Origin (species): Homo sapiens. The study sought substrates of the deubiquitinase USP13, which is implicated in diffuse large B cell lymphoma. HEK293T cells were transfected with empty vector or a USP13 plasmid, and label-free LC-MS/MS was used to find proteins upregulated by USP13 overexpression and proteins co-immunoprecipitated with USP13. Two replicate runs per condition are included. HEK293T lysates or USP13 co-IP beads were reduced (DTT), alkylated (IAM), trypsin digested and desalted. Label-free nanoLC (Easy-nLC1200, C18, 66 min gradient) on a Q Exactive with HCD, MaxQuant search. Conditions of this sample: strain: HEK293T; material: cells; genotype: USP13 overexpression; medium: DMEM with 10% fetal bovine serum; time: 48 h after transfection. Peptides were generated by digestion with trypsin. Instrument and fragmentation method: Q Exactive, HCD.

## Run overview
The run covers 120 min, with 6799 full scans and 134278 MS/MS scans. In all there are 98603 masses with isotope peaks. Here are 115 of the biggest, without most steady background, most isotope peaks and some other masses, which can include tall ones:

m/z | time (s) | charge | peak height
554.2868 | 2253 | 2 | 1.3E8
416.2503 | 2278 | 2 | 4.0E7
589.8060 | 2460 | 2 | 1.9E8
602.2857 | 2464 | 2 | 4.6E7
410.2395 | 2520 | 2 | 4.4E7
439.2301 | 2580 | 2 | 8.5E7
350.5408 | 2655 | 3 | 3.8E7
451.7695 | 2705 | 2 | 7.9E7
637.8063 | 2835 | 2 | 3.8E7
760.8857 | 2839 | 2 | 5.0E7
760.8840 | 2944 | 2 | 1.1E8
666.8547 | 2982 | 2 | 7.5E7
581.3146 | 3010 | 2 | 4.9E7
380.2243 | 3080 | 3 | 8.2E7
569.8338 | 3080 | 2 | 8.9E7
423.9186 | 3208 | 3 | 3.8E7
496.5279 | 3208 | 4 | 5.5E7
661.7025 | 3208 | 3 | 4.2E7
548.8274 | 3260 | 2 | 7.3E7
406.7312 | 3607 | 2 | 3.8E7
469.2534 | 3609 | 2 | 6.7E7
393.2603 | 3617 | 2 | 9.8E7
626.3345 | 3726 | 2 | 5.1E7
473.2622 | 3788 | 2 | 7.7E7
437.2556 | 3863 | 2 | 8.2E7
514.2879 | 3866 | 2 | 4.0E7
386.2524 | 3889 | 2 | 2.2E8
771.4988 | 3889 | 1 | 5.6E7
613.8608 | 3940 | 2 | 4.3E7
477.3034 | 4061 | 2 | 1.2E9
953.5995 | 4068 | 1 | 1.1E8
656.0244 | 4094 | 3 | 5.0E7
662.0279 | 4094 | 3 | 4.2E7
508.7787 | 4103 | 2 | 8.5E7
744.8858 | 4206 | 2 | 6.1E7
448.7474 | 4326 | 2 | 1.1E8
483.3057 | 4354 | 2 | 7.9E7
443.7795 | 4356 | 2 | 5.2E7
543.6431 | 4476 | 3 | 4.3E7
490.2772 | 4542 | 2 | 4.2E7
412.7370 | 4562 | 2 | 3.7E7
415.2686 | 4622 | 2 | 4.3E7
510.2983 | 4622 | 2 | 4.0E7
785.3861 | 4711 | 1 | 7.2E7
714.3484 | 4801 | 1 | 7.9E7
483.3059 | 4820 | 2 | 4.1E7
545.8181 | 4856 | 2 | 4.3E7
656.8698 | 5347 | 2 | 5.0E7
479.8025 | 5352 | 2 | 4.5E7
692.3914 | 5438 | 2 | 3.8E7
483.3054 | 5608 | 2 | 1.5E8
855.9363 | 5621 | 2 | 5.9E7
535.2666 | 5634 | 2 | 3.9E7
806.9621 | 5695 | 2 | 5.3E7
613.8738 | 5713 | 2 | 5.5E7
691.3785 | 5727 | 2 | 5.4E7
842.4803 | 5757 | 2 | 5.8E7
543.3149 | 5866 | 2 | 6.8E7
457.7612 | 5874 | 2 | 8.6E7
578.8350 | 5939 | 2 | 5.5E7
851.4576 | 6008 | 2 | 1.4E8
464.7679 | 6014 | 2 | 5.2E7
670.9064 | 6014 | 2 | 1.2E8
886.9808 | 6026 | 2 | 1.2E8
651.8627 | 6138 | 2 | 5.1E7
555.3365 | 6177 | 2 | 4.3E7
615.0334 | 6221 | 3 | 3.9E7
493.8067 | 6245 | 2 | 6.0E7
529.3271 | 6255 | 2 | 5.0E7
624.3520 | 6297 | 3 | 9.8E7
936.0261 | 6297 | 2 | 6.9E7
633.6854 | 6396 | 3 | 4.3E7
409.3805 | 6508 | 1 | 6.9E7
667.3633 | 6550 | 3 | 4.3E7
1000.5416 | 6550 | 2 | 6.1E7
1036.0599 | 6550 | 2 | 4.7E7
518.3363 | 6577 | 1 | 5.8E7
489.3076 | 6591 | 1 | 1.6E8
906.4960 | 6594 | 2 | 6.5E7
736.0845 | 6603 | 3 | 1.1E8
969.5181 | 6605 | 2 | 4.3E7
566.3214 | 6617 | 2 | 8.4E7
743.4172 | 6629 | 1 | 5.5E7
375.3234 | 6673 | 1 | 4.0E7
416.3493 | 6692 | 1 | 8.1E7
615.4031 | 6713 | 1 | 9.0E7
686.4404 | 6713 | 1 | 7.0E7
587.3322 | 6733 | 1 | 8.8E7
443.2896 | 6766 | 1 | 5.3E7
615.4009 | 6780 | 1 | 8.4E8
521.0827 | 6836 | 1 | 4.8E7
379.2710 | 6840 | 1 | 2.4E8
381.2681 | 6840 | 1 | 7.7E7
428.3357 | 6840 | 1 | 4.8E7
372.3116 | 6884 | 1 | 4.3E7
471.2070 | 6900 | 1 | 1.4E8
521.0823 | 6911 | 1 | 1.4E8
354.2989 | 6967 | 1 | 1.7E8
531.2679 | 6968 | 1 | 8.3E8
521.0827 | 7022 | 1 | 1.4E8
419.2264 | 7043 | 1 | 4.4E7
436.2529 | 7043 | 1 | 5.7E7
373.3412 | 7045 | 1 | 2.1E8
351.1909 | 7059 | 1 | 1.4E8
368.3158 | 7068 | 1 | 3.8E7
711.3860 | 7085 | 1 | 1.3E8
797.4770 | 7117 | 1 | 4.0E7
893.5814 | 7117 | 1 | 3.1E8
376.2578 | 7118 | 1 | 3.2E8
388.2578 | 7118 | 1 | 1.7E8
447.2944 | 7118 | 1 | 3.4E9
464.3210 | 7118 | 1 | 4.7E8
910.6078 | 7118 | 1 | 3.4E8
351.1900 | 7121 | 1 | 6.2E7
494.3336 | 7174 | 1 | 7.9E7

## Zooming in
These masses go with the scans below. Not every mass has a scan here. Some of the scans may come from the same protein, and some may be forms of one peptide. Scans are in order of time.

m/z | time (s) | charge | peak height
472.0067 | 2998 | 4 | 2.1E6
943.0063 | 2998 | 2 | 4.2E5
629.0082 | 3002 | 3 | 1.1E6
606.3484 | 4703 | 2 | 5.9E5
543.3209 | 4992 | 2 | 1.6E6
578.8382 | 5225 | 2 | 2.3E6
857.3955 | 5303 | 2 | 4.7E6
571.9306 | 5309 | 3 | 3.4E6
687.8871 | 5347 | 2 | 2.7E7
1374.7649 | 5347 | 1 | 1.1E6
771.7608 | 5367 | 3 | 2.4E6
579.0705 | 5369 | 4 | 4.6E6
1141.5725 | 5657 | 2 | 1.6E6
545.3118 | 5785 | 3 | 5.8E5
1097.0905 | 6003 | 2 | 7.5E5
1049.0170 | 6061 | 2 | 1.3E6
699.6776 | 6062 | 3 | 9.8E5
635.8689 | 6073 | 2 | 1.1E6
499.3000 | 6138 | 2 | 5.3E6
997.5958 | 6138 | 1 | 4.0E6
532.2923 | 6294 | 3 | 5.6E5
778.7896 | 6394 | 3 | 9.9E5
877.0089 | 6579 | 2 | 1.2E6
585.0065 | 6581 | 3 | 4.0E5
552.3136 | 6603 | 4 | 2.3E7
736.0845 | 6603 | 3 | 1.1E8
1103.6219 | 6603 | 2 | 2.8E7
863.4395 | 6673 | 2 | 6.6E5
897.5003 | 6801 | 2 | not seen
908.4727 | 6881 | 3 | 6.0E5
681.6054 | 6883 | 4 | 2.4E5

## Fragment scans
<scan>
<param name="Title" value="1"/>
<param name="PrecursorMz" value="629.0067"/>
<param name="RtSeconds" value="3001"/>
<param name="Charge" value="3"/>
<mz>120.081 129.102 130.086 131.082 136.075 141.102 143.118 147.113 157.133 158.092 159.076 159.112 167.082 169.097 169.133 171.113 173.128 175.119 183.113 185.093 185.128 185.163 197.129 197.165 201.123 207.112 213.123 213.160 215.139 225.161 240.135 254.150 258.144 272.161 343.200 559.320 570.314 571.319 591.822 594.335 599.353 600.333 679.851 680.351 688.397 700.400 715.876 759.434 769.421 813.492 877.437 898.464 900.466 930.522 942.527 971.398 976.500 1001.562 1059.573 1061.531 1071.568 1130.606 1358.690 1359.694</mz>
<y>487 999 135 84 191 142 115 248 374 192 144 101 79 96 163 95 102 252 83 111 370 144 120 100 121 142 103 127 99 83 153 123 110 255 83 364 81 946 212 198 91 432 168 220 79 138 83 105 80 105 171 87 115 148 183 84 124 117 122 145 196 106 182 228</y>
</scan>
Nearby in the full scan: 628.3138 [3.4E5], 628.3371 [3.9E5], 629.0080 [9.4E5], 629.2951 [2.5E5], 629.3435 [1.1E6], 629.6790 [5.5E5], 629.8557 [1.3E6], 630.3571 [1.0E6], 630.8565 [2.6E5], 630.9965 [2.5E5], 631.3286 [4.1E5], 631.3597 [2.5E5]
Potential peptides:
#1 LASALAPSIYEHEDIKK 99%
Marked peaks: 129.102: y1-H2O | 157.133: a2 | 185.128: b2 | 272.161: b3 | 147.113: y1 | 1359.694: y11 iso1 | 680.351: y11^2+ iso1 | 136.075: immonium Y | 1358.690: y11 | 679.851: y11^2+ | 1061.531: y8 | 130.086: y1-NH3 | 254.150: b3-H2O | 898.464: y7 | 343.200: b4 | 769.421: y6

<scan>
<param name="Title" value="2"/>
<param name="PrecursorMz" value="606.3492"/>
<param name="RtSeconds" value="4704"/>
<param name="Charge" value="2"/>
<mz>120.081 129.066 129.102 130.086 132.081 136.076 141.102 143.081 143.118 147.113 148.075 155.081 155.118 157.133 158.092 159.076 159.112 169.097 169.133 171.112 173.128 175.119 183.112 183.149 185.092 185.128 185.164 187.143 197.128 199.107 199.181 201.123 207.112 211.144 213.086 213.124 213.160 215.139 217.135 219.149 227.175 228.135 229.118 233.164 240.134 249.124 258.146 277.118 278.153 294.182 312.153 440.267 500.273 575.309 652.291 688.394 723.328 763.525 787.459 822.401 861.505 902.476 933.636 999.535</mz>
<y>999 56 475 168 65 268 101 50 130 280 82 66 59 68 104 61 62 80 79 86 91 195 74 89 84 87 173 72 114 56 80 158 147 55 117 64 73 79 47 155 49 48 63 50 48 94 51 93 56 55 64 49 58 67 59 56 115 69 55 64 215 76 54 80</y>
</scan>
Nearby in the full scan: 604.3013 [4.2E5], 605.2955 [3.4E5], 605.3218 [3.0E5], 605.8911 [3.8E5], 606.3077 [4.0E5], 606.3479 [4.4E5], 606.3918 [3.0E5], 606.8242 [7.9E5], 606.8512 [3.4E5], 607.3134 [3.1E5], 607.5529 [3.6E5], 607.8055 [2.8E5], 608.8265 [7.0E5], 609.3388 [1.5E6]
Potential peptides:
#1 IVPN[+0.9840]VLLEQ[+0.9840]GK 98%
Marked peaks: 129.102: y1-H2O | 147.113: y1 | 861.505: b8-H2O | 185.164: a2 | 130.086: y1-NH3 | 999.535: y9 | 902.476: y8 | 213.160: b2 | 575.309: y5 | 500.273: y9^2+ | 688.394: y6 | 787.459: y7

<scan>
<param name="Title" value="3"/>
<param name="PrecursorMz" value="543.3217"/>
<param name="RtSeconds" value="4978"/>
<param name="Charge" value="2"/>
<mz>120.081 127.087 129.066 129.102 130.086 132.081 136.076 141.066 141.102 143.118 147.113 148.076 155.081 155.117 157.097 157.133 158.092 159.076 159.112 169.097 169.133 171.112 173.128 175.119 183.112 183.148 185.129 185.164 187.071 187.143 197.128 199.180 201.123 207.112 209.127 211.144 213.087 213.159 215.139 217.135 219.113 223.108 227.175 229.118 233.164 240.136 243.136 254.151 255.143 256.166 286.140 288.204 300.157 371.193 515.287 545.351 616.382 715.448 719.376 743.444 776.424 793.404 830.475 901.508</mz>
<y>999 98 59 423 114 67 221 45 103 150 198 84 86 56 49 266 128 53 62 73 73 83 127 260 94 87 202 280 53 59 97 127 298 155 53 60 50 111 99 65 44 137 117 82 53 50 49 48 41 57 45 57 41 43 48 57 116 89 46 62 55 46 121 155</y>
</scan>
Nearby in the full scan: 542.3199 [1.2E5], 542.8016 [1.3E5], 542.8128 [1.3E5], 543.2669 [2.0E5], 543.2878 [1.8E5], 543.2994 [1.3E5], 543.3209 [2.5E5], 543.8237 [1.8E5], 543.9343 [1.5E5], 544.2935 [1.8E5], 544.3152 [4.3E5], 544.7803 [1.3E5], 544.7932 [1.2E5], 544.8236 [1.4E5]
Potential peptides:
#1 ALADVATVLGR 99%
Marked peaks: 157.133: a2 | 175.119: y1 | 185.129: b2 | 901.508: y9 | 158.092: y1-NH3 | 830.475: y8 | 616.382: y6 | 715.448: y7 | 256.166: b3 | 286.140: ADV internal | 371.193: b4 | 300.157: LAD internal

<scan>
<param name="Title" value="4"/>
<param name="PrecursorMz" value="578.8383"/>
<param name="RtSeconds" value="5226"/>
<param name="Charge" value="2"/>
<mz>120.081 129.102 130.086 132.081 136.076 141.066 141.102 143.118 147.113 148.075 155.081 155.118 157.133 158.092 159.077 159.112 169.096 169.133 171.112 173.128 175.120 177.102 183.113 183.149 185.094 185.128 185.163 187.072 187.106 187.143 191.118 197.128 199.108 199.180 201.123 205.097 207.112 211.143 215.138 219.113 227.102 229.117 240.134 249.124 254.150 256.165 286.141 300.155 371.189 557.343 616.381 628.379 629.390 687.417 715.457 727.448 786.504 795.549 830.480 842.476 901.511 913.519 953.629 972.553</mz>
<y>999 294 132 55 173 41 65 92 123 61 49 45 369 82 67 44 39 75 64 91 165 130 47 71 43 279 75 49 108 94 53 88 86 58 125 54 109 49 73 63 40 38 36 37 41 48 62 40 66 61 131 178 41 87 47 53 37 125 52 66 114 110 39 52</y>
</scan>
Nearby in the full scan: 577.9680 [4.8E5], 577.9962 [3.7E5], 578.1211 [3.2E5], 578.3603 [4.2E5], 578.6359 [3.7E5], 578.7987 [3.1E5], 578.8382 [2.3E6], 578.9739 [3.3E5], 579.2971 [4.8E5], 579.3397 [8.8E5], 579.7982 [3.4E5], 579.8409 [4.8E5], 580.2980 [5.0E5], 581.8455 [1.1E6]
Potential peptides:
#1 ALADAKALVER 50%
#2 ALADVATVLGRA 10%
Marked peaks, taking the likeliest candidate: 157.133: a2 | 185.128: b2 | 175.120: y1 | 901.511: y8 | 158.092: y1-NH3 | 371.189: b4 | 972.553: y9 | 256.165: b3 | 715.457: y6

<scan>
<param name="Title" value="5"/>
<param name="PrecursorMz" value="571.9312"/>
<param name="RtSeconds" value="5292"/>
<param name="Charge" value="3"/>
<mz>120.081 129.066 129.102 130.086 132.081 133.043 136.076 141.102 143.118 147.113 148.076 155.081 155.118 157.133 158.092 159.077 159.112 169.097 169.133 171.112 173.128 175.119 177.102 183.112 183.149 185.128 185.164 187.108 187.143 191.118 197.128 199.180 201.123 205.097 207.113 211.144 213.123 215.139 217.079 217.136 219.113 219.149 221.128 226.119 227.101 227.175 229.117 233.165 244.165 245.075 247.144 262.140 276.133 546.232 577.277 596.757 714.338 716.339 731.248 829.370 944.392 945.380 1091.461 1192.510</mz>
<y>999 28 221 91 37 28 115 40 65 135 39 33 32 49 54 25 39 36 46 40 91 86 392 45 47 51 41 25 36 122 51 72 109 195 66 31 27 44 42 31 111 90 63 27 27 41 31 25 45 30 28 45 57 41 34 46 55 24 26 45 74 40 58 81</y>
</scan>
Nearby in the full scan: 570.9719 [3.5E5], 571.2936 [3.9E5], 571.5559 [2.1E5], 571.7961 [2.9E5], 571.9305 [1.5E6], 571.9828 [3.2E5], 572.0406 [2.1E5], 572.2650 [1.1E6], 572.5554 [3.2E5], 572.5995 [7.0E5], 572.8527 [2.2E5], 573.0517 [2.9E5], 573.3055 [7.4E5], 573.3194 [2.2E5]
Potential peptides:
#1 GFAFVTFDDHDTVDK 99%
Marked peaks: 120.081: immonium F | 177.102: a2 | 129.102: y1-H2O | 205.097: b2 | 147.113: y1 | 191.118: FA-CO internal | 219.113: FA internal | 201.123: VT internal | 173.128: VT-CO internal | 130.086: y1-NH3 | 219.149: FV-CO internal | 1192.510: y10 | 944.392: y8 | 1091.461: y9 | 276.133: b3 | 714.338: y6 | 596.757: y10^2+ | 829.370: y7 | 183.112: VT-H2O internal | 262.140: y2 | 217.079: DT internal | 546.232: y9^2+ | 577.277: y5 | 247.144: FV internal

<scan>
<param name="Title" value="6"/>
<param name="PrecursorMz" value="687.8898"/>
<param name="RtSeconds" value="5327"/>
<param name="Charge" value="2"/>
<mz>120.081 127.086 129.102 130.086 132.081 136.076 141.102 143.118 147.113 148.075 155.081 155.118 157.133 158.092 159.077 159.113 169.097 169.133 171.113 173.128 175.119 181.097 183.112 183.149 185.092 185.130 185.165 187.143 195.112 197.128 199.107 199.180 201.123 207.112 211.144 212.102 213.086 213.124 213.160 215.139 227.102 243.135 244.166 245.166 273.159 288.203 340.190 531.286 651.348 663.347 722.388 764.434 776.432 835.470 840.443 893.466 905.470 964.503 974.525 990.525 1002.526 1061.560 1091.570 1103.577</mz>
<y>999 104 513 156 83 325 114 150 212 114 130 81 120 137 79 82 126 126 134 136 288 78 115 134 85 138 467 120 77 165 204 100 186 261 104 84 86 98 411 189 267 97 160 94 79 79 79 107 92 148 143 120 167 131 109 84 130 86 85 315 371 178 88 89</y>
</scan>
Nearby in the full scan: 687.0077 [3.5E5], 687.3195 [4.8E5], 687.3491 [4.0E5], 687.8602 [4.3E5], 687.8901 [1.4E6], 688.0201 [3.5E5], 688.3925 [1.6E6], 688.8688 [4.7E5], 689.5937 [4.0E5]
Potential peptides:
#1 VLTPELYAELRA 85%
Marked peaks: 185.165: a2 | 213.160: b2 | 136.076: immonium Y | 1061.560: y9 | 722.388: y6 | 835.470: y7 | 531.286: y9^2+ | 964.503: y8

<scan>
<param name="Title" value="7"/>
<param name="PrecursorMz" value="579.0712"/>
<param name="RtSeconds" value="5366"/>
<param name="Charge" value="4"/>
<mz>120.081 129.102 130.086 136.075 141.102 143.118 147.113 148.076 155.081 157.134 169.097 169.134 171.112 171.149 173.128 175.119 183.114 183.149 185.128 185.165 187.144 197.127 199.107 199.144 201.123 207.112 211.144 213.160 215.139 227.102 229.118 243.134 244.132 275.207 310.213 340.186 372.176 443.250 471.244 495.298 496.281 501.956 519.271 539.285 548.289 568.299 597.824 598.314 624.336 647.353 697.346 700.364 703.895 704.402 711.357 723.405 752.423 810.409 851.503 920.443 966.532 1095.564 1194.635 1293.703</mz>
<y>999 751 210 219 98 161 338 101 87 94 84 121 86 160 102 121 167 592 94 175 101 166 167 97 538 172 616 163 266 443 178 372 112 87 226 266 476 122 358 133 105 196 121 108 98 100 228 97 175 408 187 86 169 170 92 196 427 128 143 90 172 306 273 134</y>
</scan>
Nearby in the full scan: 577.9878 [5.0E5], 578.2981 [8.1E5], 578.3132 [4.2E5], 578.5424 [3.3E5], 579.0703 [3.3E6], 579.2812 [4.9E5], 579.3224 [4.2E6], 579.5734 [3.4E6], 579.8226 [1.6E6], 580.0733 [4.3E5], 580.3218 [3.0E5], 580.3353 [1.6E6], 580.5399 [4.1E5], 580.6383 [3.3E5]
Potential peptides:
#1 IEEVPELPLVVEDKVEGYKK 99%
Marked peaks: 129.102: y1-H2O | 211.144: LP internal | 183.149: LP-CO internal | 201.123: EV-CO internal | 372.176: b3 | 227.102: PE internal | 752.423: y13^2+ | 647.353: y11^2+ | 243.134: b2 | 471.244: b4 | 147.113: y1 | 1095.564: y9 | 1194.635: y10 | 215.139: a2 | 340.186: PEL internal | 597.824: y10^2+ | 310.213: PLV internal | 136.075: immonium Y | 130.086: y1-NH3 | 501.956: y13^3+ | 723.405: y6 | 697.346: b6 | 229.118: EV internal | 624.336: y5 | 185.165: LV-CO internal | 966.532: y8 | 704.402: y12^2+ iso1 | 703.895: y12^2+ | 199.107: PE-CO internal | 197.127: VP internal | 213.160: LV internal | 171.149: VV-CO internal | 851.503: y7 | 1293.703: y11 | 495.298: y4 | 810.409: b7 | 443.250: a4 | 169.134: VP-CO internal | 539.285: y9-H2O^2+ | 568.299: b5 | 548.289: y9^2+ | 199.144: VV internal | 275.207: y2

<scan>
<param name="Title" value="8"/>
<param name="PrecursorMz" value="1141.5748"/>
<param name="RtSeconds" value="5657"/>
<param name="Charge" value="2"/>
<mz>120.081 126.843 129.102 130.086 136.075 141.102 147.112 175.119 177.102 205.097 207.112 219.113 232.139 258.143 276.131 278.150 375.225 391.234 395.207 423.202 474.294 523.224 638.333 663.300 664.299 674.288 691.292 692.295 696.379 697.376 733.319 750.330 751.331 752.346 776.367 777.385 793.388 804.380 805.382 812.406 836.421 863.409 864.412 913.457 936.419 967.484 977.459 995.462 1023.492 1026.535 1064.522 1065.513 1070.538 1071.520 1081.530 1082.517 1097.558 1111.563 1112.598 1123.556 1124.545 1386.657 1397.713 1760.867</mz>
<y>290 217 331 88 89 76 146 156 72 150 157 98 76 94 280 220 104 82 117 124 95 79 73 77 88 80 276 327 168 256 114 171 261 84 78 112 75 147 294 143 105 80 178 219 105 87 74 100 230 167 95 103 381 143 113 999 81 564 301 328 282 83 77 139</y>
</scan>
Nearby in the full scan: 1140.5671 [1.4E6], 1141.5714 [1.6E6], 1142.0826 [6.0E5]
Against scan 5, the neutral mass is about 568.36 Da heavier. The peaks in common include scan 5's b2, b3 and y1. Moved by the same mass: scan 5's y7 to 1397.713 (y12 here), y10 to 1760.867 (y15 here).
Potential peptides:
#1 GFAFVTFDDHDTVDKIVVQ[+0.9840]K 90%
Marked peaks: 129.102: y1-H2O | 120.081: immonium F | 276.131: b3 | 205.097: b2 | 147.112: y1 | 1760.867: y15 | 423.202: b4 | 395.207: a4 | 375.225: y3 | 474.294: y4 | 258.143: y2-H2O | 130.086: y1-NH3 | 1397.713: y12 | 177.102: a2

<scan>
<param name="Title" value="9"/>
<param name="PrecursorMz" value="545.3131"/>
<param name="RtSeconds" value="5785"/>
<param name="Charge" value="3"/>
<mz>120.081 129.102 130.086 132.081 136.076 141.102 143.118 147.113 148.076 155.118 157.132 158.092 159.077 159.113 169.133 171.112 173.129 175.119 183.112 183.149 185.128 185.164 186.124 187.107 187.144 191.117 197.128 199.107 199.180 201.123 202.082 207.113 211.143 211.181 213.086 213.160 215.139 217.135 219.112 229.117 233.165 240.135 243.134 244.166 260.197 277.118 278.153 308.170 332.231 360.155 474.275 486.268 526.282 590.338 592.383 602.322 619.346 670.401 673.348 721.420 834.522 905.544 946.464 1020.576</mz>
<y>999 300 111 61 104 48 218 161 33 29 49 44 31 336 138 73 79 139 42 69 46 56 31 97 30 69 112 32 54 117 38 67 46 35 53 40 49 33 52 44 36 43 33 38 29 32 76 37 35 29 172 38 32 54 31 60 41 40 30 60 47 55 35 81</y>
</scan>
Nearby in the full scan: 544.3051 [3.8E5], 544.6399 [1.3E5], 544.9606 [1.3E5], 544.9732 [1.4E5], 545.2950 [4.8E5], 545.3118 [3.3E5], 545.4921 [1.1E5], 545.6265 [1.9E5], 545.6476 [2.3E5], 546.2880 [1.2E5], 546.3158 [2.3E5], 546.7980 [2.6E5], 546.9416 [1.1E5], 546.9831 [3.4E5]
Potential peptides:
#1 SVISGGLDALEFIGKK 99%
Marked peaks: 120.081: immonium F | 159.113: a2 | 129.102: y1-H2O | 147.113: y1 | 130.086: y1-NH3 | 187.107: b2 | 1020.576: y9 | 721.420: y6 | 905.544: y8 | 834.522: y7 | 202.082: SGG internal | 332.231: y3 | 592.383: y5

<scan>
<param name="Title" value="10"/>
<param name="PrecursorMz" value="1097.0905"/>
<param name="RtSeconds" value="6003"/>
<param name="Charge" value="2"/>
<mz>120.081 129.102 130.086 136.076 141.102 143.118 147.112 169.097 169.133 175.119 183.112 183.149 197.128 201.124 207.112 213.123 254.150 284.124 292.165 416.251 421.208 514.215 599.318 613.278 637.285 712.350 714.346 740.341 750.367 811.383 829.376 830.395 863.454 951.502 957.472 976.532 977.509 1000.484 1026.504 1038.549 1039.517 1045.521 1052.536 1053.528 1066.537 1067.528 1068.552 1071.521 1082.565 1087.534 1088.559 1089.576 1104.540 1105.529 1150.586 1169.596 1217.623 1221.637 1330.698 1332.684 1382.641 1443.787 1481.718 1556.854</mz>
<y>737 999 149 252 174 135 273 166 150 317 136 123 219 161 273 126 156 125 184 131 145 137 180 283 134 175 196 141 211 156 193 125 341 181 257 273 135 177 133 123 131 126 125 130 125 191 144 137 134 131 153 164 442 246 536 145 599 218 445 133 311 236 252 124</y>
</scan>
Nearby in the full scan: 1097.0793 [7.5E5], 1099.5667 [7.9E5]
Potential peptides:
#1 WQEYRELVLLLLQ[+0.9840]WM[+15.9949]R 35%
Marked peaks: 1217.623: b9 | 1330.698: b10 | 1104.540: b8 | 863.454: y6 | 175.119: y1 | 976.532: y7 | 136.076: immonium Y | 1443.787: b11 | 750.367: y5 | 1088.559: parent-NH3^2+ | 637.285: y4 | 1087.534: b8-NH3 | 1556.854: b12

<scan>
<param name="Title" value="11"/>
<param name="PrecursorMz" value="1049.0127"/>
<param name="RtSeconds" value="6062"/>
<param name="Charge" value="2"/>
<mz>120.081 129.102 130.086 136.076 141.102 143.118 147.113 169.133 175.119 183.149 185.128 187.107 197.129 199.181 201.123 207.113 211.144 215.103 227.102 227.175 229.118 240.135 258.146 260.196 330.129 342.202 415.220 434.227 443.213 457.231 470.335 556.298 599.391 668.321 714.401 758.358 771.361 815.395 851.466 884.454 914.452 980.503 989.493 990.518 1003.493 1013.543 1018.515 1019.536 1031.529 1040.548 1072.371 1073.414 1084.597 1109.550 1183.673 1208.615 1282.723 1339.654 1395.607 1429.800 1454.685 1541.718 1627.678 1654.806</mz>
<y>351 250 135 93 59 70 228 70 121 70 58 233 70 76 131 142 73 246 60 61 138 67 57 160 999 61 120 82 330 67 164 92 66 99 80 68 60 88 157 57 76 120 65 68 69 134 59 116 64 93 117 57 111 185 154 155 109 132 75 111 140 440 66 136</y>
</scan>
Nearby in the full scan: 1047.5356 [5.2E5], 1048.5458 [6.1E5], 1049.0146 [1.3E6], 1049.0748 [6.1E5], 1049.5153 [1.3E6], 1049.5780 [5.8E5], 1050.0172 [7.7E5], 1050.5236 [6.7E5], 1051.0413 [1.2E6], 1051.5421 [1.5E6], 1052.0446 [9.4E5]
Potential peptides:
#1 N[+0.9840]VDLLSDMVQ[+0.9840]EHDEPILK 95%
Marked peaks: 330.129: b3 | 1541.718: y13 | 443.213: b4 | 129.102: y1-H2O | 215.103: b2 | 187.107: a2 | 147.113: y1 | 1109.550: y9 | 470.335: y4 | 260.196: y2 | 851.466: y7 | 1208.615: y10 | 1454.685: y12 | 229.118: DL internal | 1654.806: y14 | 130.086: y1-NH3 | 1339.654: y11 | 201.123: LS internal | 415.220: a4 | 980.503: y8 | 556.298: b5 | 714.401: y6 | 199.181: LL-CO internal | 211.144: PI internal | 183.149: PI-CO internal | 758.358: b7 | 1627.678: b14 | 342.202: DLL internal | 227.175: LL internal | 771.361: y13^2+ | 227.102: EP internal

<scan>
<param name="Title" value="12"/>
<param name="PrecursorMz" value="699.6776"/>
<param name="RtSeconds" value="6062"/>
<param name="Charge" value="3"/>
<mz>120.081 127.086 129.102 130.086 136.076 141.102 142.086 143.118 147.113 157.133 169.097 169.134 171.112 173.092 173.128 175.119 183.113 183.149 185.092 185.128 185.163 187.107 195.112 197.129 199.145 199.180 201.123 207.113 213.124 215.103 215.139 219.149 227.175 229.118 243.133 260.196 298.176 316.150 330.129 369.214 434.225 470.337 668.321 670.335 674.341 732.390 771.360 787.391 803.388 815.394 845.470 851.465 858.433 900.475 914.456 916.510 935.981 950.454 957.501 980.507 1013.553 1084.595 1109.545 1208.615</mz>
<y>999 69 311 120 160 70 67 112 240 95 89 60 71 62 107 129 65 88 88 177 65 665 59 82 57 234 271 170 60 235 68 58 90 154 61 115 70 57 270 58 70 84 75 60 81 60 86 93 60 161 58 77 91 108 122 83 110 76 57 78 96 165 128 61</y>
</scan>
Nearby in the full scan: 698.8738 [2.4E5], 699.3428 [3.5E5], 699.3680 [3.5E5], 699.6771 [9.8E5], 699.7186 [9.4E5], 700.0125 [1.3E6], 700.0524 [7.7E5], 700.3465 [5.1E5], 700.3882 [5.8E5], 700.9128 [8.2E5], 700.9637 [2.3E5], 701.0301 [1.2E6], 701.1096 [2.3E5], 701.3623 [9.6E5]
The same neutral mass as scan 11, at another charge and at about the same time. Recurring here: scan 11's y1, y2, y4, y7, y8, y9, y10 and y13^2+.
Potential peptides:
#1 N[+0.9840]VDLLSDMVQ[+0.9840]EHDEPILK 98%
Marked peaks: 187.107: a2 | 129.102: y1-H2O | 330.129: b3 | 147.113: y1 | 215.103: b2 | 1109.545: y9 | 130.086: y1-NH3 | 260.196: y2 | 771.360: y13^2+ | 470.337: y4 | 980.507: y8 | 851.465: y7 | 1208.615: y10 | 670.335: y11^2+ | 316.150: LSD internal

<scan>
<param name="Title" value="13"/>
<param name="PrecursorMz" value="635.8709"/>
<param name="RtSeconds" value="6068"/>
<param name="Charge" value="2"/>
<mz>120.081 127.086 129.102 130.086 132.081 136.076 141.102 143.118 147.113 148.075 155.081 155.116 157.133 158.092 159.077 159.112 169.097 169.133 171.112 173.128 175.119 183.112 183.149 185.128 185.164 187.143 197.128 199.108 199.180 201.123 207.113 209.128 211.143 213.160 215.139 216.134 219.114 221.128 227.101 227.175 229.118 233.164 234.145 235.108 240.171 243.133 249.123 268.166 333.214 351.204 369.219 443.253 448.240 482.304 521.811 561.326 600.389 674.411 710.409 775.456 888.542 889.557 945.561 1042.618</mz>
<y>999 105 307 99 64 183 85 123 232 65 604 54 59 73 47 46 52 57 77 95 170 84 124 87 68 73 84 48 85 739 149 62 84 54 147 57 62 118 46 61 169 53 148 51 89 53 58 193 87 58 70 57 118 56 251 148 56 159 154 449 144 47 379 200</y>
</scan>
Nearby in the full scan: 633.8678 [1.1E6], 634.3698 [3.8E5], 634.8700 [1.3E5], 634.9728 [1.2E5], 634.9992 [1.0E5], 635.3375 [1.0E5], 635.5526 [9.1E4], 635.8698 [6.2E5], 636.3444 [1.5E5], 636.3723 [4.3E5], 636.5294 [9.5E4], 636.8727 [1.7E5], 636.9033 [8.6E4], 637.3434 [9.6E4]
Potential peptides:
#1 N[+0.9840]IPGITLLN[+0.9840]VSK 98%
Marked peaks: 201.123: a2 | 775.456: y7 | 945.561: y9 | 129.102: y1-H2O | 521.811: y10^2+ | 147.113: y1 | 1042.618: y10 | 268.166: IPG internal | 229.118: b2 | 674.411: y6 | 710.409: b7 | 234.145: y2 | 561.326: y5 | 888.542: y8 | 448.240: y4 | 130.086: y1-NH3 | 333.214: y3 | 216.134: y2-H2O | 443.253: TLLN[+0.9840] internal

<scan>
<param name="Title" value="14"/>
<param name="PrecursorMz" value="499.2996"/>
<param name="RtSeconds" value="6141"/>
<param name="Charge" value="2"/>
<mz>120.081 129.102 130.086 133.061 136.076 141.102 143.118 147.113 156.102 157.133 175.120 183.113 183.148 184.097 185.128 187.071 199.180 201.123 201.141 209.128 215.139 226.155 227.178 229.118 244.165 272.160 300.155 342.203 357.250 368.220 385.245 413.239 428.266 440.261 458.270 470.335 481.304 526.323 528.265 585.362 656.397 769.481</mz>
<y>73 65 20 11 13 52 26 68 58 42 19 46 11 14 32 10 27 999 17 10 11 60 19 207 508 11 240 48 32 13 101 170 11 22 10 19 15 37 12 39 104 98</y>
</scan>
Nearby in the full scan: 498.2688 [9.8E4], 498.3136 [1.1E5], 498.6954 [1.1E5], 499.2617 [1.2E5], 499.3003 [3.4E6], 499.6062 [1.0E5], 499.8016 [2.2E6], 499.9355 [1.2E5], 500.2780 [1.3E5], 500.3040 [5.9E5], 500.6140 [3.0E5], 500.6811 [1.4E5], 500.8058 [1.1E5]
Potential peptides:
#1 DILADLIPK 99%
Marked peaks: 201.123: a2 | 244.165: y2 | 300.155: LAD internal | 229.118: b2 | 413.239: b4 | 656.397: y6 | 385.245: y7^2+ | 769.481: y7 | 147.113: y1 | 129.102: y1-H2O | 226.155: y2-H2O | 342.203: b3 | 157.133: LA-CO internal | 585.362: y5 | 357.250: y3 | 185.128: LA internal | 130.086: y1-NH3 | 470.335: y4 | 528.265: b5 | 187.071: AD internal

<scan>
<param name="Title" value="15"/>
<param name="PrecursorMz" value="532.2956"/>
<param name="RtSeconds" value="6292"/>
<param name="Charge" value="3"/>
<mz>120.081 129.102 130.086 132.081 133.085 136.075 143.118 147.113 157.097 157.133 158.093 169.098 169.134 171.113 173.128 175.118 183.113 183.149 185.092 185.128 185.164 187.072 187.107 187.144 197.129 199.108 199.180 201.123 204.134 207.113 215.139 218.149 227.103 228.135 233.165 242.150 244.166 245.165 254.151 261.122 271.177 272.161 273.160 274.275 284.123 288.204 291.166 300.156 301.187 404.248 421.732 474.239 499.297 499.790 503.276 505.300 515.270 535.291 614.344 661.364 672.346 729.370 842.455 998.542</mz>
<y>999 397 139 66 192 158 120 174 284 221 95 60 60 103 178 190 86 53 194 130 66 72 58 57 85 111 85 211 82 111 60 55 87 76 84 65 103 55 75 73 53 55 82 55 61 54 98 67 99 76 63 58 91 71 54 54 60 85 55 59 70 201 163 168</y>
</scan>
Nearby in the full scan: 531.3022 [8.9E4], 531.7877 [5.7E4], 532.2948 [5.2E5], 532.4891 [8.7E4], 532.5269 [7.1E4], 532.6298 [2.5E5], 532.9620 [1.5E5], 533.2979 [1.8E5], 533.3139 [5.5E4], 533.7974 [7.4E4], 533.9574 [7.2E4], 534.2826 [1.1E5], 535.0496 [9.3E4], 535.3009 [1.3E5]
Potential peptides:
#1 SPEGLLGVLGHMLSGK 99%
Marked peaks: 129.102: y1-H2O | 157.097: a2 | 729.370: y7 | 185.092: b2 | 147.113: y1 | 998.542: y10 | 842.455: y8 | 130.086: y1-NH3 | 291.166: y3 | 535.291: y5 | 204.134: y2 | 404.248: y4 | 672.346: y6 | 300.156: EGL internal | 421.732: y8^2+ | 284.123: PEG internal | 187.107: y2-NH3

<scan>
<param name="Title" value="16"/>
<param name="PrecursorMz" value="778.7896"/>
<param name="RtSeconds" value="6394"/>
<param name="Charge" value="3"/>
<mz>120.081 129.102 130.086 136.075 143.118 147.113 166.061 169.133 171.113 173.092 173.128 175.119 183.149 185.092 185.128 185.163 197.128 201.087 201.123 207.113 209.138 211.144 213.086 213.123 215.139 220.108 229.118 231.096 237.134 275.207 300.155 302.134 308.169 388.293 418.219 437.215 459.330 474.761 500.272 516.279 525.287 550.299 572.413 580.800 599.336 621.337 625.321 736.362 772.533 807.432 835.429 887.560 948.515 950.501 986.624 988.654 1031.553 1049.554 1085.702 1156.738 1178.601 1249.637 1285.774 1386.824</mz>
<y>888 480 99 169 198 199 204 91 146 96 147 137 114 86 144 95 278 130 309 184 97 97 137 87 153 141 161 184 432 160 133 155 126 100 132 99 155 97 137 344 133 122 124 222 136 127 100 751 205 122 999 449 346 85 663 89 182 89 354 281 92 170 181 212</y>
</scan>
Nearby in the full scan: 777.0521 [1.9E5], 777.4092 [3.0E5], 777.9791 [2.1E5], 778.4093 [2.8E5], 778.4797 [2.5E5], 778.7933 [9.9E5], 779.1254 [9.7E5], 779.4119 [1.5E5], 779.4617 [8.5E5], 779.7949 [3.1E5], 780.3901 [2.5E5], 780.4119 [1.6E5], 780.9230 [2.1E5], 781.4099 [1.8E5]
Potential peptides:
#1 VHAELADVLTEAVVDSILAIKK 99%
Marked peaks: 835.429: b8 | 736.362: b7 | 986.624: y9 | 129.102: y1-H2O | 887.560: y8 | 237.134: b2 | 1085.702: y10 | 948.515: b9 | 516.279: b10-H2O^2+ | 201.123: SI internal | 1156.738: y11 | 197.128: LT-H2O internal | 580.800: b11-H2O^2+ | 1386.824: y13 | 772.533: y7 | 147.113: y1 | 143.118: AV-CO internal | 231.096: TE internal | 1031.553: b10-H2O | 1285.774: y12 | 1249.637: b12 | 275.207: y2 | 302.134: TEA internal | 459.330: y4 | 215.139: LT internal | 173.128: SI-CO internal | 171.113: AV internal | 185.128: LA internal | 213.086: TE-H2O internal | 525.287: b10^2+ | 300.155: LAD internal | 418.219: b8^2+ | 201.087: AE internal | 621.337: b6 | 308.169: b3 | 572.413: y5 | 550.299: b5 | 807.432: a8 | 388.293: y3 | 625.321: b12^2+ | 437.215: b4 | 130.086: y1-NH3 | 474.761: b9^2+ | 209.138: a2 | 173.092: AE-CO internal | 1178.601: b11 | 1049.554: b10

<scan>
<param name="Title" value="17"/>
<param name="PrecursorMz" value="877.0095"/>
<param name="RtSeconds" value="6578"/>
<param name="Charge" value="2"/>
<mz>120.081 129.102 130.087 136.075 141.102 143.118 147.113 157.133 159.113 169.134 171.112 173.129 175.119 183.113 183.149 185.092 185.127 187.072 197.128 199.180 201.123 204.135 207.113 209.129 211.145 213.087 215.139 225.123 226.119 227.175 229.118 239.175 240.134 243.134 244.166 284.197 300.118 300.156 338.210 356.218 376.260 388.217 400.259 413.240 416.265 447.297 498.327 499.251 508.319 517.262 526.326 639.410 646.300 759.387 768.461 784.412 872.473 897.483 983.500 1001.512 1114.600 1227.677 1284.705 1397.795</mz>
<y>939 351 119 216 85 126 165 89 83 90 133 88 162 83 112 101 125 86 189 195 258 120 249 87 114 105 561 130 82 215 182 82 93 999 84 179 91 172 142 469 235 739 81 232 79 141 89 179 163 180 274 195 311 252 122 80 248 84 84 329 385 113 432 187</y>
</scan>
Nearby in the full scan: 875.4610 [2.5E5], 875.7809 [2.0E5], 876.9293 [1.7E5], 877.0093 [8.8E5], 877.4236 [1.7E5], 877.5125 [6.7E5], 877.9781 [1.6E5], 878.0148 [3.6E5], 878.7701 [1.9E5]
Potential peptides:
#1 ELLLGLLELIEEPSGK 99%
Marked peaks: 243.134: b2 | 388.217: y4 | 215.139: a2 | 356.218: b3 | 1284.705: y12 | 1114.600: y10 | 129.102: y1-H2O | 1001.512: y9 | 646.300: y6 | 526.326: b5 | 759.387: y7 | 872.473: y8 | 413.240: GLLE internal | 227.175: LL internal | 199.180: LL-CO internal | 639.410: b6 | 1397.795: y13 | 517.262: y5 | 284.197: LLG internal | 499.251: y5-H2O | 147.113: y1 | 508.319: b5-H2O | 338.210: b3-H2O | 171.112: LG internal | 225.123: b2-H2O | 143.118: LG-CO internal | 204.135: y2 | 130.087: y1-NH3 | 1227.677: y11 | 185.092: PS internal | 498.327: a5 | 983.500: y9-H2O

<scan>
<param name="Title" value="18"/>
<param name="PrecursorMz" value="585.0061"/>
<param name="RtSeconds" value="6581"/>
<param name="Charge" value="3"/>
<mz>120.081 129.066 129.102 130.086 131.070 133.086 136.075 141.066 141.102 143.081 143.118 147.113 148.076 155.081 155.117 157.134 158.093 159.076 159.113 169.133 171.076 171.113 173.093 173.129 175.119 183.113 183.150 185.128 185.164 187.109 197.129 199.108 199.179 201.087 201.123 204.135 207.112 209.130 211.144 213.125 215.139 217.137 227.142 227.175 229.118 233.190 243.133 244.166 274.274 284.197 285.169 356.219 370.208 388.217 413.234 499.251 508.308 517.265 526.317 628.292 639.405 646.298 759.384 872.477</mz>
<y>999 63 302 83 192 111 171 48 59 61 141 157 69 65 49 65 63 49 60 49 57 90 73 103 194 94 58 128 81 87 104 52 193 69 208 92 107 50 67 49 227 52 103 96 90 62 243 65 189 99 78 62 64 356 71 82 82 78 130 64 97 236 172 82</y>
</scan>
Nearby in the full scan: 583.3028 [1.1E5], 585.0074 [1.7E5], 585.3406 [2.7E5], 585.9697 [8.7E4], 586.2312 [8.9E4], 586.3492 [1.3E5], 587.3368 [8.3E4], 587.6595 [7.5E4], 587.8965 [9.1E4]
The same neutral mass as scan 17, in a different charge state and at about the same time. The peaks in common include that scan's b6, y1, y2, y4, y5, y6, y7 and y8.
Potential peptides:
#1 ELLLGLLELIEEPSGK 99%
Marked peaks: 388.217: y4 | 129.102: y1-H2O | 243.133: b2 | 646.298: y6 | 215.139: a2 | 759.384: y7 | 147.113: y1 | 526.317: b5 | 284.197: LLG internal | 639.405: b6 | 204.135: y2 | 187.109: y2-NH3 | 130.086: y1-NH3 | 508.308: b5-H2O | 499.251: y5-H2O | 872.477: y8 | 517.265: y5 | 628.292: y6-H2O | 370.208: y4-H2O | 356.219: b3

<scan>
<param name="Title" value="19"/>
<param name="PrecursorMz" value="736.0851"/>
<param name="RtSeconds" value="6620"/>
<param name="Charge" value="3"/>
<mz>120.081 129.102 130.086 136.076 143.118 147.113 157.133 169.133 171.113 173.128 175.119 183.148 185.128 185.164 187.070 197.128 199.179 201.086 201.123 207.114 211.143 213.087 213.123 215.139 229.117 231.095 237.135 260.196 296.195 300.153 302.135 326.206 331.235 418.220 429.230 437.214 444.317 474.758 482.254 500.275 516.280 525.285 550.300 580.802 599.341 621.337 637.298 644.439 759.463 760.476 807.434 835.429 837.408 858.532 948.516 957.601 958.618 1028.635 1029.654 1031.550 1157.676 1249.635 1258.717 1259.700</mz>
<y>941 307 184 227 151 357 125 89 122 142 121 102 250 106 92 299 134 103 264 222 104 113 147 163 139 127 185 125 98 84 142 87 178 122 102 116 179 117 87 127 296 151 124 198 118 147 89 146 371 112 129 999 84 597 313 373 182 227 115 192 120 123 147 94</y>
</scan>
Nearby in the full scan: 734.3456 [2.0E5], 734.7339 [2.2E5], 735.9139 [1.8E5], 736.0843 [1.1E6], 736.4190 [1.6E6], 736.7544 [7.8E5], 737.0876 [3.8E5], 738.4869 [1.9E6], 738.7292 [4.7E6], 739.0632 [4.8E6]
Relative to scan 16, the neutral mass is about 128.11 Da lighter. Recurring here: that scan's b6, b8, b8^2+, b9, b9^2+, b10^2+, b12 and y1. Moved by the same mass: scan 16's y8 to 759.463 (y7 here), y10 to 957.601 (y9 here), y11 to 1028.635 (y10 here), y12 to 1157.676 (y11 here), y13 to 1258.717 (y12 here).
Potential peptides:
#1 VHAELADVLTEAVVDSILAIK 99%
Marked peaks: 835.429: b8 | 858.532: y8 | 957.601: y9 | 759.463: y7 | 147.113: y1 | 948.516: b9 | 129.102: y1-H2O | 197.128: LT-H2O internal | 516.280: b10-H2O^2+ | 201.123: SI internal | 185.128: LA internal | 1028.635: y10 | 580.802: b11-H2O^2+ | 1031.550: b10-H2O | 237.135: b2 | 130.086: y1-NH3 | 444.317: y4 | 331.235: y3 | 215.139: LT internal | 143.118: AV-CO internal | 525.285: b10^2+ | 1258.717: y12 | 621.337: b6 | 644.439: y6 | 302.135: TEA internal | 173.128: SI-CO internal | 807.434: a8 | 231.095: TE internal | 260.196: y2 | 157.133: LA-CO internal | 550.300: b5 | 1249.635: b12 | 418.220: b8^2+ | 171.113: AV internal | 1157.676: y11 | 474.758: b9^2+ | 437.214: b4 | 213.087: TE-H2O internal | 201.086: AE internal | 187.070: AD internal | 300.153: LAD internal

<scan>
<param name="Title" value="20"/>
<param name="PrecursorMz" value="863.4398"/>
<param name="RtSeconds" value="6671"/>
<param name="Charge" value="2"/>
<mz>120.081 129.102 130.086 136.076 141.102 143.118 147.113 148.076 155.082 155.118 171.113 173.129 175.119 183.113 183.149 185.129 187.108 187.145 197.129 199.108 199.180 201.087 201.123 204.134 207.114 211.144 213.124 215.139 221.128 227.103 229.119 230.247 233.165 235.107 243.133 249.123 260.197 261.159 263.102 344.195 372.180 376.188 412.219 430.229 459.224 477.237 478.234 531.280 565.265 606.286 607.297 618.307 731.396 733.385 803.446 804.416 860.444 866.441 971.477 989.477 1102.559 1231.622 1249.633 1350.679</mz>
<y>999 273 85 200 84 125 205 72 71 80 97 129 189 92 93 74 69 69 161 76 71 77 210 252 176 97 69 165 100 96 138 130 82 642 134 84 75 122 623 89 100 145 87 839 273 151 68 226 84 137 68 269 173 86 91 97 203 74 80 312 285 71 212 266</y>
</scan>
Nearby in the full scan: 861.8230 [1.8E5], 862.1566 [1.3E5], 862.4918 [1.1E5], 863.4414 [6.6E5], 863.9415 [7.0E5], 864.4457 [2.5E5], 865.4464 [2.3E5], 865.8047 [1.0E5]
Potential peptides:
#1 N[+0.9840]FLTFLEELSTPEGK 99%
Marked peaks: 120.081: immonium F | 430.229: y4 | 235.107: a2 | 263.102: b2 | 989.477: y9 | 1102.559: y10 | 459.224: b4-H2O | 129.102: y1-H2O | 618.307: y6 | 1350.679: y12 | 204.134: y2 | 531.280: y5 | 1249.633: y11 | 201.123: LS internal | 147.113: y1 | 860.444: y8 | 731.396: y7 | 215.139: LT internal | 197.129: LT-H2O internal | 477.237: b4 | 376.188: b3 | 606.286: b5-H2O | 243.133: LE internal | 173.129: LS-CO internal | 261.159: FL internal | 372.180: LEE internal | 221.128: TF-CO internal | 171.113: TP-CO internal | 227.103: PE internal | 183.113: LS-H2O internal | 412.219: y4-H2O | 130.086: y1-NH3 | 249.123: TF internal | 233.165: FL-CO internal | 971.477: y9-H2O | 199.108: TP internal | 866.441: b7 | 1231.622: y11-H2O | 187.145: LT-CO internal | 187.108: y2-NH3

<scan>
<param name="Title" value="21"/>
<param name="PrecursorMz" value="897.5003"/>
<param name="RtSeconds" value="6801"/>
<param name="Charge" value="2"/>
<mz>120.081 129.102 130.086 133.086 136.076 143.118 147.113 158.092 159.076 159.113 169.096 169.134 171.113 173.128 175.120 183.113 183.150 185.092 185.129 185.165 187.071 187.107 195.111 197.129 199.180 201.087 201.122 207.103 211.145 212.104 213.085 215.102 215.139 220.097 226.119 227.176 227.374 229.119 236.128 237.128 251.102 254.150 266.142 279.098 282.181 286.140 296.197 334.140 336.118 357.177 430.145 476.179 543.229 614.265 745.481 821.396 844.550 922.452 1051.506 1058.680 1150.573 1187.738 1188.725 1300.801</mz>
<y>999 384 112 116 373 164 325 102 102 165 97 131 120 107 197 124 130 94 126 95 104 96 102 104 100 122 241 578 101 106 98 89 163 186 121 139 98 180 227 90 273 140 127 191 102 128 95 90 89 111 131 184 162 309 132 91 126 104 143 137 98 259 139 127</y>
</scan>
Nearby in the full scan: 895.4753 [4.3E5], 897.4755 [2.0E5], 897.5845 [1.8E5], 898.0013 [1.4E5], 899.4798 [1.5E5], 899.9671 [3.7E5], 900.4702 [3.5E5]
Potential peptides:
#1 DYGSAIETLVTAISLIK 99%
Marked peaks: 129.102: y1-H2O | 136.076: immonium Y | 147.113: y1 | 251.102: a2 | 1187.738: y11 | 279.098: b2 | 476.179: b5-H2O | 1058.680: y10 | 745.481: y7 | 1300.801: y12 | 844.550: y8 | 130.086: y1-NH3 | 1150.573: b11 | 336.118: b3

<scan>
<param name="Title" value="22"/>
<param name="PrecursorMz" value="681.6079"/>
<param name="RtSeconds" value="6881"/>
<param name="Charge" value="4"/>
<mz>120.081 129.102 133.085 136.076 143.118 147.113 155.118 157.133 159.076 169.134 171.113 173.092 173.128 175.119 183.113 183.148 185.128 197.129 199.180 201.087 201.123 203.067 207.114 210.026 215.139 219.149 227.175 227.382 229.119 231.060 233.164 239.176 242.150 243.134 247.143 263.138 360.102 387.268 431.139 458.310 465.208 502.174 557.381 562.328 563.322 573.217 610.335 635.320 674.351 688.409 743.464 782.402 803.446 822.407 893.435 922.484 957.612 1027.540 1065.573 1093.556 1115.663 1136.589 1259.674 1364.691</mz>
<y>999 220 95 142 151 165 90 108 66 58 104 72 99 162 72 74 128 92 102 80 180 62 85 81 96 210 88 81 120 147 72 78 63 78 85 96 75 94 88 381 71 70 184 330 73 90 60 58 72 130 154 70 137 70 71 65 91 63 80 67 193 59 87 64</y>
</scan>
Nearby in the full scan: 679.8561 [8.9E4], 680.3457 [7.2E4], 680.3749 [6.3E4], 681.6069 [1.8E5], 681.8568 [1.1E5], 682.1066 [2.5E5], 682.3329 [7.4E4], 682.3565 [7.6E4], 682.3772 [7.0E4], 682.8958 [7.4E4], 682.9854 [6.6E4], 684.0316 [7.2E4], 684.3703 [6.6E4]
Potential peptides:
#1 DDEAAAVALSSLIHALDDLDMVAIVR 90%
Marked peaks: 458.310: y4 | 557.381: y5 | 175.119: y1 | 231.060: b2 | 803.446: y7 | 688.409: y6 | 387.268: y3 | 573.217: b6 | 431.139: b4 | 1259.674: y11 | 360.102: b3 | 782.402: y14-NH3^2+ | 502.174: b5 | 242.150: AAV internal | 203.067: a2

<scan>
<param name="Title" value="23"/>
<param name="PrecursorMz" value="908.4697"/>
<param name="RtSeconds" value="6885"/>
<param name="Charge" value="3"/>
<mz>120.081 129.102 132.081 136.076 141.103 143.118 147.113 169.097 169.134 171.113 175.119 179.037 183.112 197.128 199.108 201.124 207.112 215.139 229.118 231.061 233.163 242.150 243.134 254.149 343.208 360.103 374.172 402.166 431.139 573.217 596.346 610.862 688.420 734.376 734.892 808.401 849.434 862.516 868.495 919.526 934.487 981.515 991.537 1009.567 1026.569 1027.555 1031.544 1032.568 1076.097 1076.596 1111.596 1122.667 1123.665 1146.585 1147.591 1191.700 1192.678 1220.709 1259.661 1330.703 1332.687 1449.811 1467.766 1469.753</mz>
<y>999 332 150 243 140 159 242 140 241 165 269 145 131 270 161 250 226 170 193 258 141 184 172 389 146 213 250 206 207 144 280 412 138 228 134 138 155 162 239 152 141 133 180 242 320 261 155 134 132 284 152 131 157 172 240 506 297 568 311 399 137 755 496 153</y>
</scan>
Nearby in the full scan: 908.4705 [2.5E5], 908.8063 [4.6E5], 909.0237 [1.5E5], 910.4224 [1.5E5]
The same neutral mass as scan 22, in a different charge state and at about the same time. The peaks in common include that scan's b2, b3, b4, b6, y1, y6 and y11.
Potential peptides:
#1 DDEAAAVALSSLIHALDDLDMVAIVR 99%
Marked peaks: 1467.766: y13 | 1330.703: y12 | 1026.569: y19^2+ | 1259.661: y11 | 1076.596: y20^2+ iso1 | 175.119: y1 | 231.061: b2 | 1147.591: y10 iso1 | 734.376: y13^2+ | 360.103: b3 | 431.139: b4 | 242.150: AAV internal | 1146.585: y10 | 1031.544: y9 | 1111.596: y21^2+ | 573.217: b6 | 934.487: y17^2+ | 688.420: y6 | 1076.097: y20^2+

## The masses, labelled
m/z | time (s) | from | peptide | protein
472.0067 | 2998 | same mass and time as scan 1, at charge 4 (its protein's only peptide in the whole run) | LASALAPSIYEHEDIKK | MCM4 (rests on one peptide)
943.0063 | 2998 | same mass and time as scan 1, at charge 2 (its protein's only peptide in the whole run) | LASALAPSIYEHEDIKK | MCM4 (rests on one peptide)
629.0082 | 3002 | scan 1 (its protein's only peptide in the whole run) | LASALAPSIYEHEDIKK | MCM4 (rests on one peptide)
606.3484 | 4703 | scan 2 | IVPN[+0.9840]VLLEQ[+0.9840]GK | CS
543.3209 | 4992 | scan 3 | ALADVATVLGR | NCSTN
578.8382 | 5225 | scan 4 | ALADAKALVER (uncertain) | -
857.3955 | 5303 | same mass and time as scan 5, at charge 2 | GFAFVTFDDHDTVDK | HNRNPA3
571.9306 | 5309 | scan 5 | GFAFVTFDDHDTVDK | HNRNPA3
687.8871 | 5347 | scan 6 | VLTPELYAELRA | CKB
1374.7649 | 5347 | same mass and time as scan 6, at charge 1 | VLTPELYAELRA | CKB
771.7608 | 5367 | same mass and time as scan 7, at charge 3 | IEEVPELPLVVEDKVEGYKK | RPL4
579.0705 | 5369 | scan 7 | IEEVPELPLVVEDKVEGYKK | RPL4
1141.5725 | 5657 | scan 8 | GFAFVTFDDHDTVDKIVVQ[+0.9840]K | HNRNPA3
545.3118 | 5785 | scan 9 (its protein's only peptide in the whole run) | SVISGGLDALEFIGKK | FAM114A2 (rests on one peptide)
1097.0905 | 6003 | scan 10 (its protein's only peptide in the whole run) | WQEYRELVLLLLQ[+0.9840]WM[+15.9949]R (only a guess) | PLEC, if the peptide is right (rests on one peptide)
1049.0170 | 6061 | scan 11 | N[+0.9840]VDLLSDMVQ[+0.9840]EHDEPILK | NAP1L1
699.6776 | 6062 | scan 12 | N[+0.9840]VDLLSDMVQ[+0.9840]EHDEPILK | NAP1L1
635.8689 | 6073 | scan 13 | N[+0.9840]IPGITLLN[+0.9840]VSK | RPL4
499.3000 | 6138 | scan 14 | DILADLIPK | CS
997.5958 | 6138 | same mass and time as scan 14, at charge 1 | DILADLIPK | CS
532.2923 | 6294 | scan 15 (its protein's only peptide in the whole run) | SPEGLLGVLGHMLSGK | MED24 (rests on one peptide)
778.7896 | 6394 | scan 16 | VHAELADVLTEAVVDSILAIKK | CCT6A
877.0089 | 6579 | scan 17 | ELLLGLLELIEEPSGK | GLMN
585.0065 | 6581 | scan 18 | ELLLGLLELIEEPSGK | GLMN
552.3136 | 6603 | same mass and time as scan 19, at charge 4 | VHAELADVLTEAVVDSILAIK | CCT6A
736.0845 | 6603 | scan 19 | VHAELADVLTEAVVDSILAIK | CCT6A
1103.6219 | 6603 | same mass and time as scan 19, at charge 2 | VHAELADVLTEAVVDSILAIK | CCT6A
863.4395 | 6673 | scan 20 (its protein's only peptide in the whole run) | N[+0.9840]FLTFLEELSTPEGK | TASOR (rests on one peptide)
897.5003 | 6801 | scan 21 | DYGSAIETLVTAISLIK | CPSF6
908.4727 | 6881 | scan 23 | DDEAAAVALSSLIHALDDLDMVAIVR | XRCC5
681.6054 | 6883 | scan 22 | DDEAAAVALSSLIHALDDLDMVAIVR | XRCC5

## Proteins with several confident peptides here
- Scans 2 and 14: 2 peptides of Citrate synthase, mitochondrial (CS, O75390). These scans cover residues 35-43 and 383-393 of its 466 residues.
- Scans 5 and 8: 2 peptides of Heterogeneous nuclear ribonucleoprotein A3 (HNRNPA3, P51991). These scans cover residues 168-187 of its 378 residues.
- Scans 7 and 13: 2 peptides of Large ribosomal subunit protein uL4 (RPL4, P36578). These scans cover residues 144-163 and 223-234 of its 427 residues.
- Scans 16 and 19: 2 peptides of T-complex protein 1 subunit zeta (CCT6A, P40227). These scans cover residues 160-181 of its 531 residues.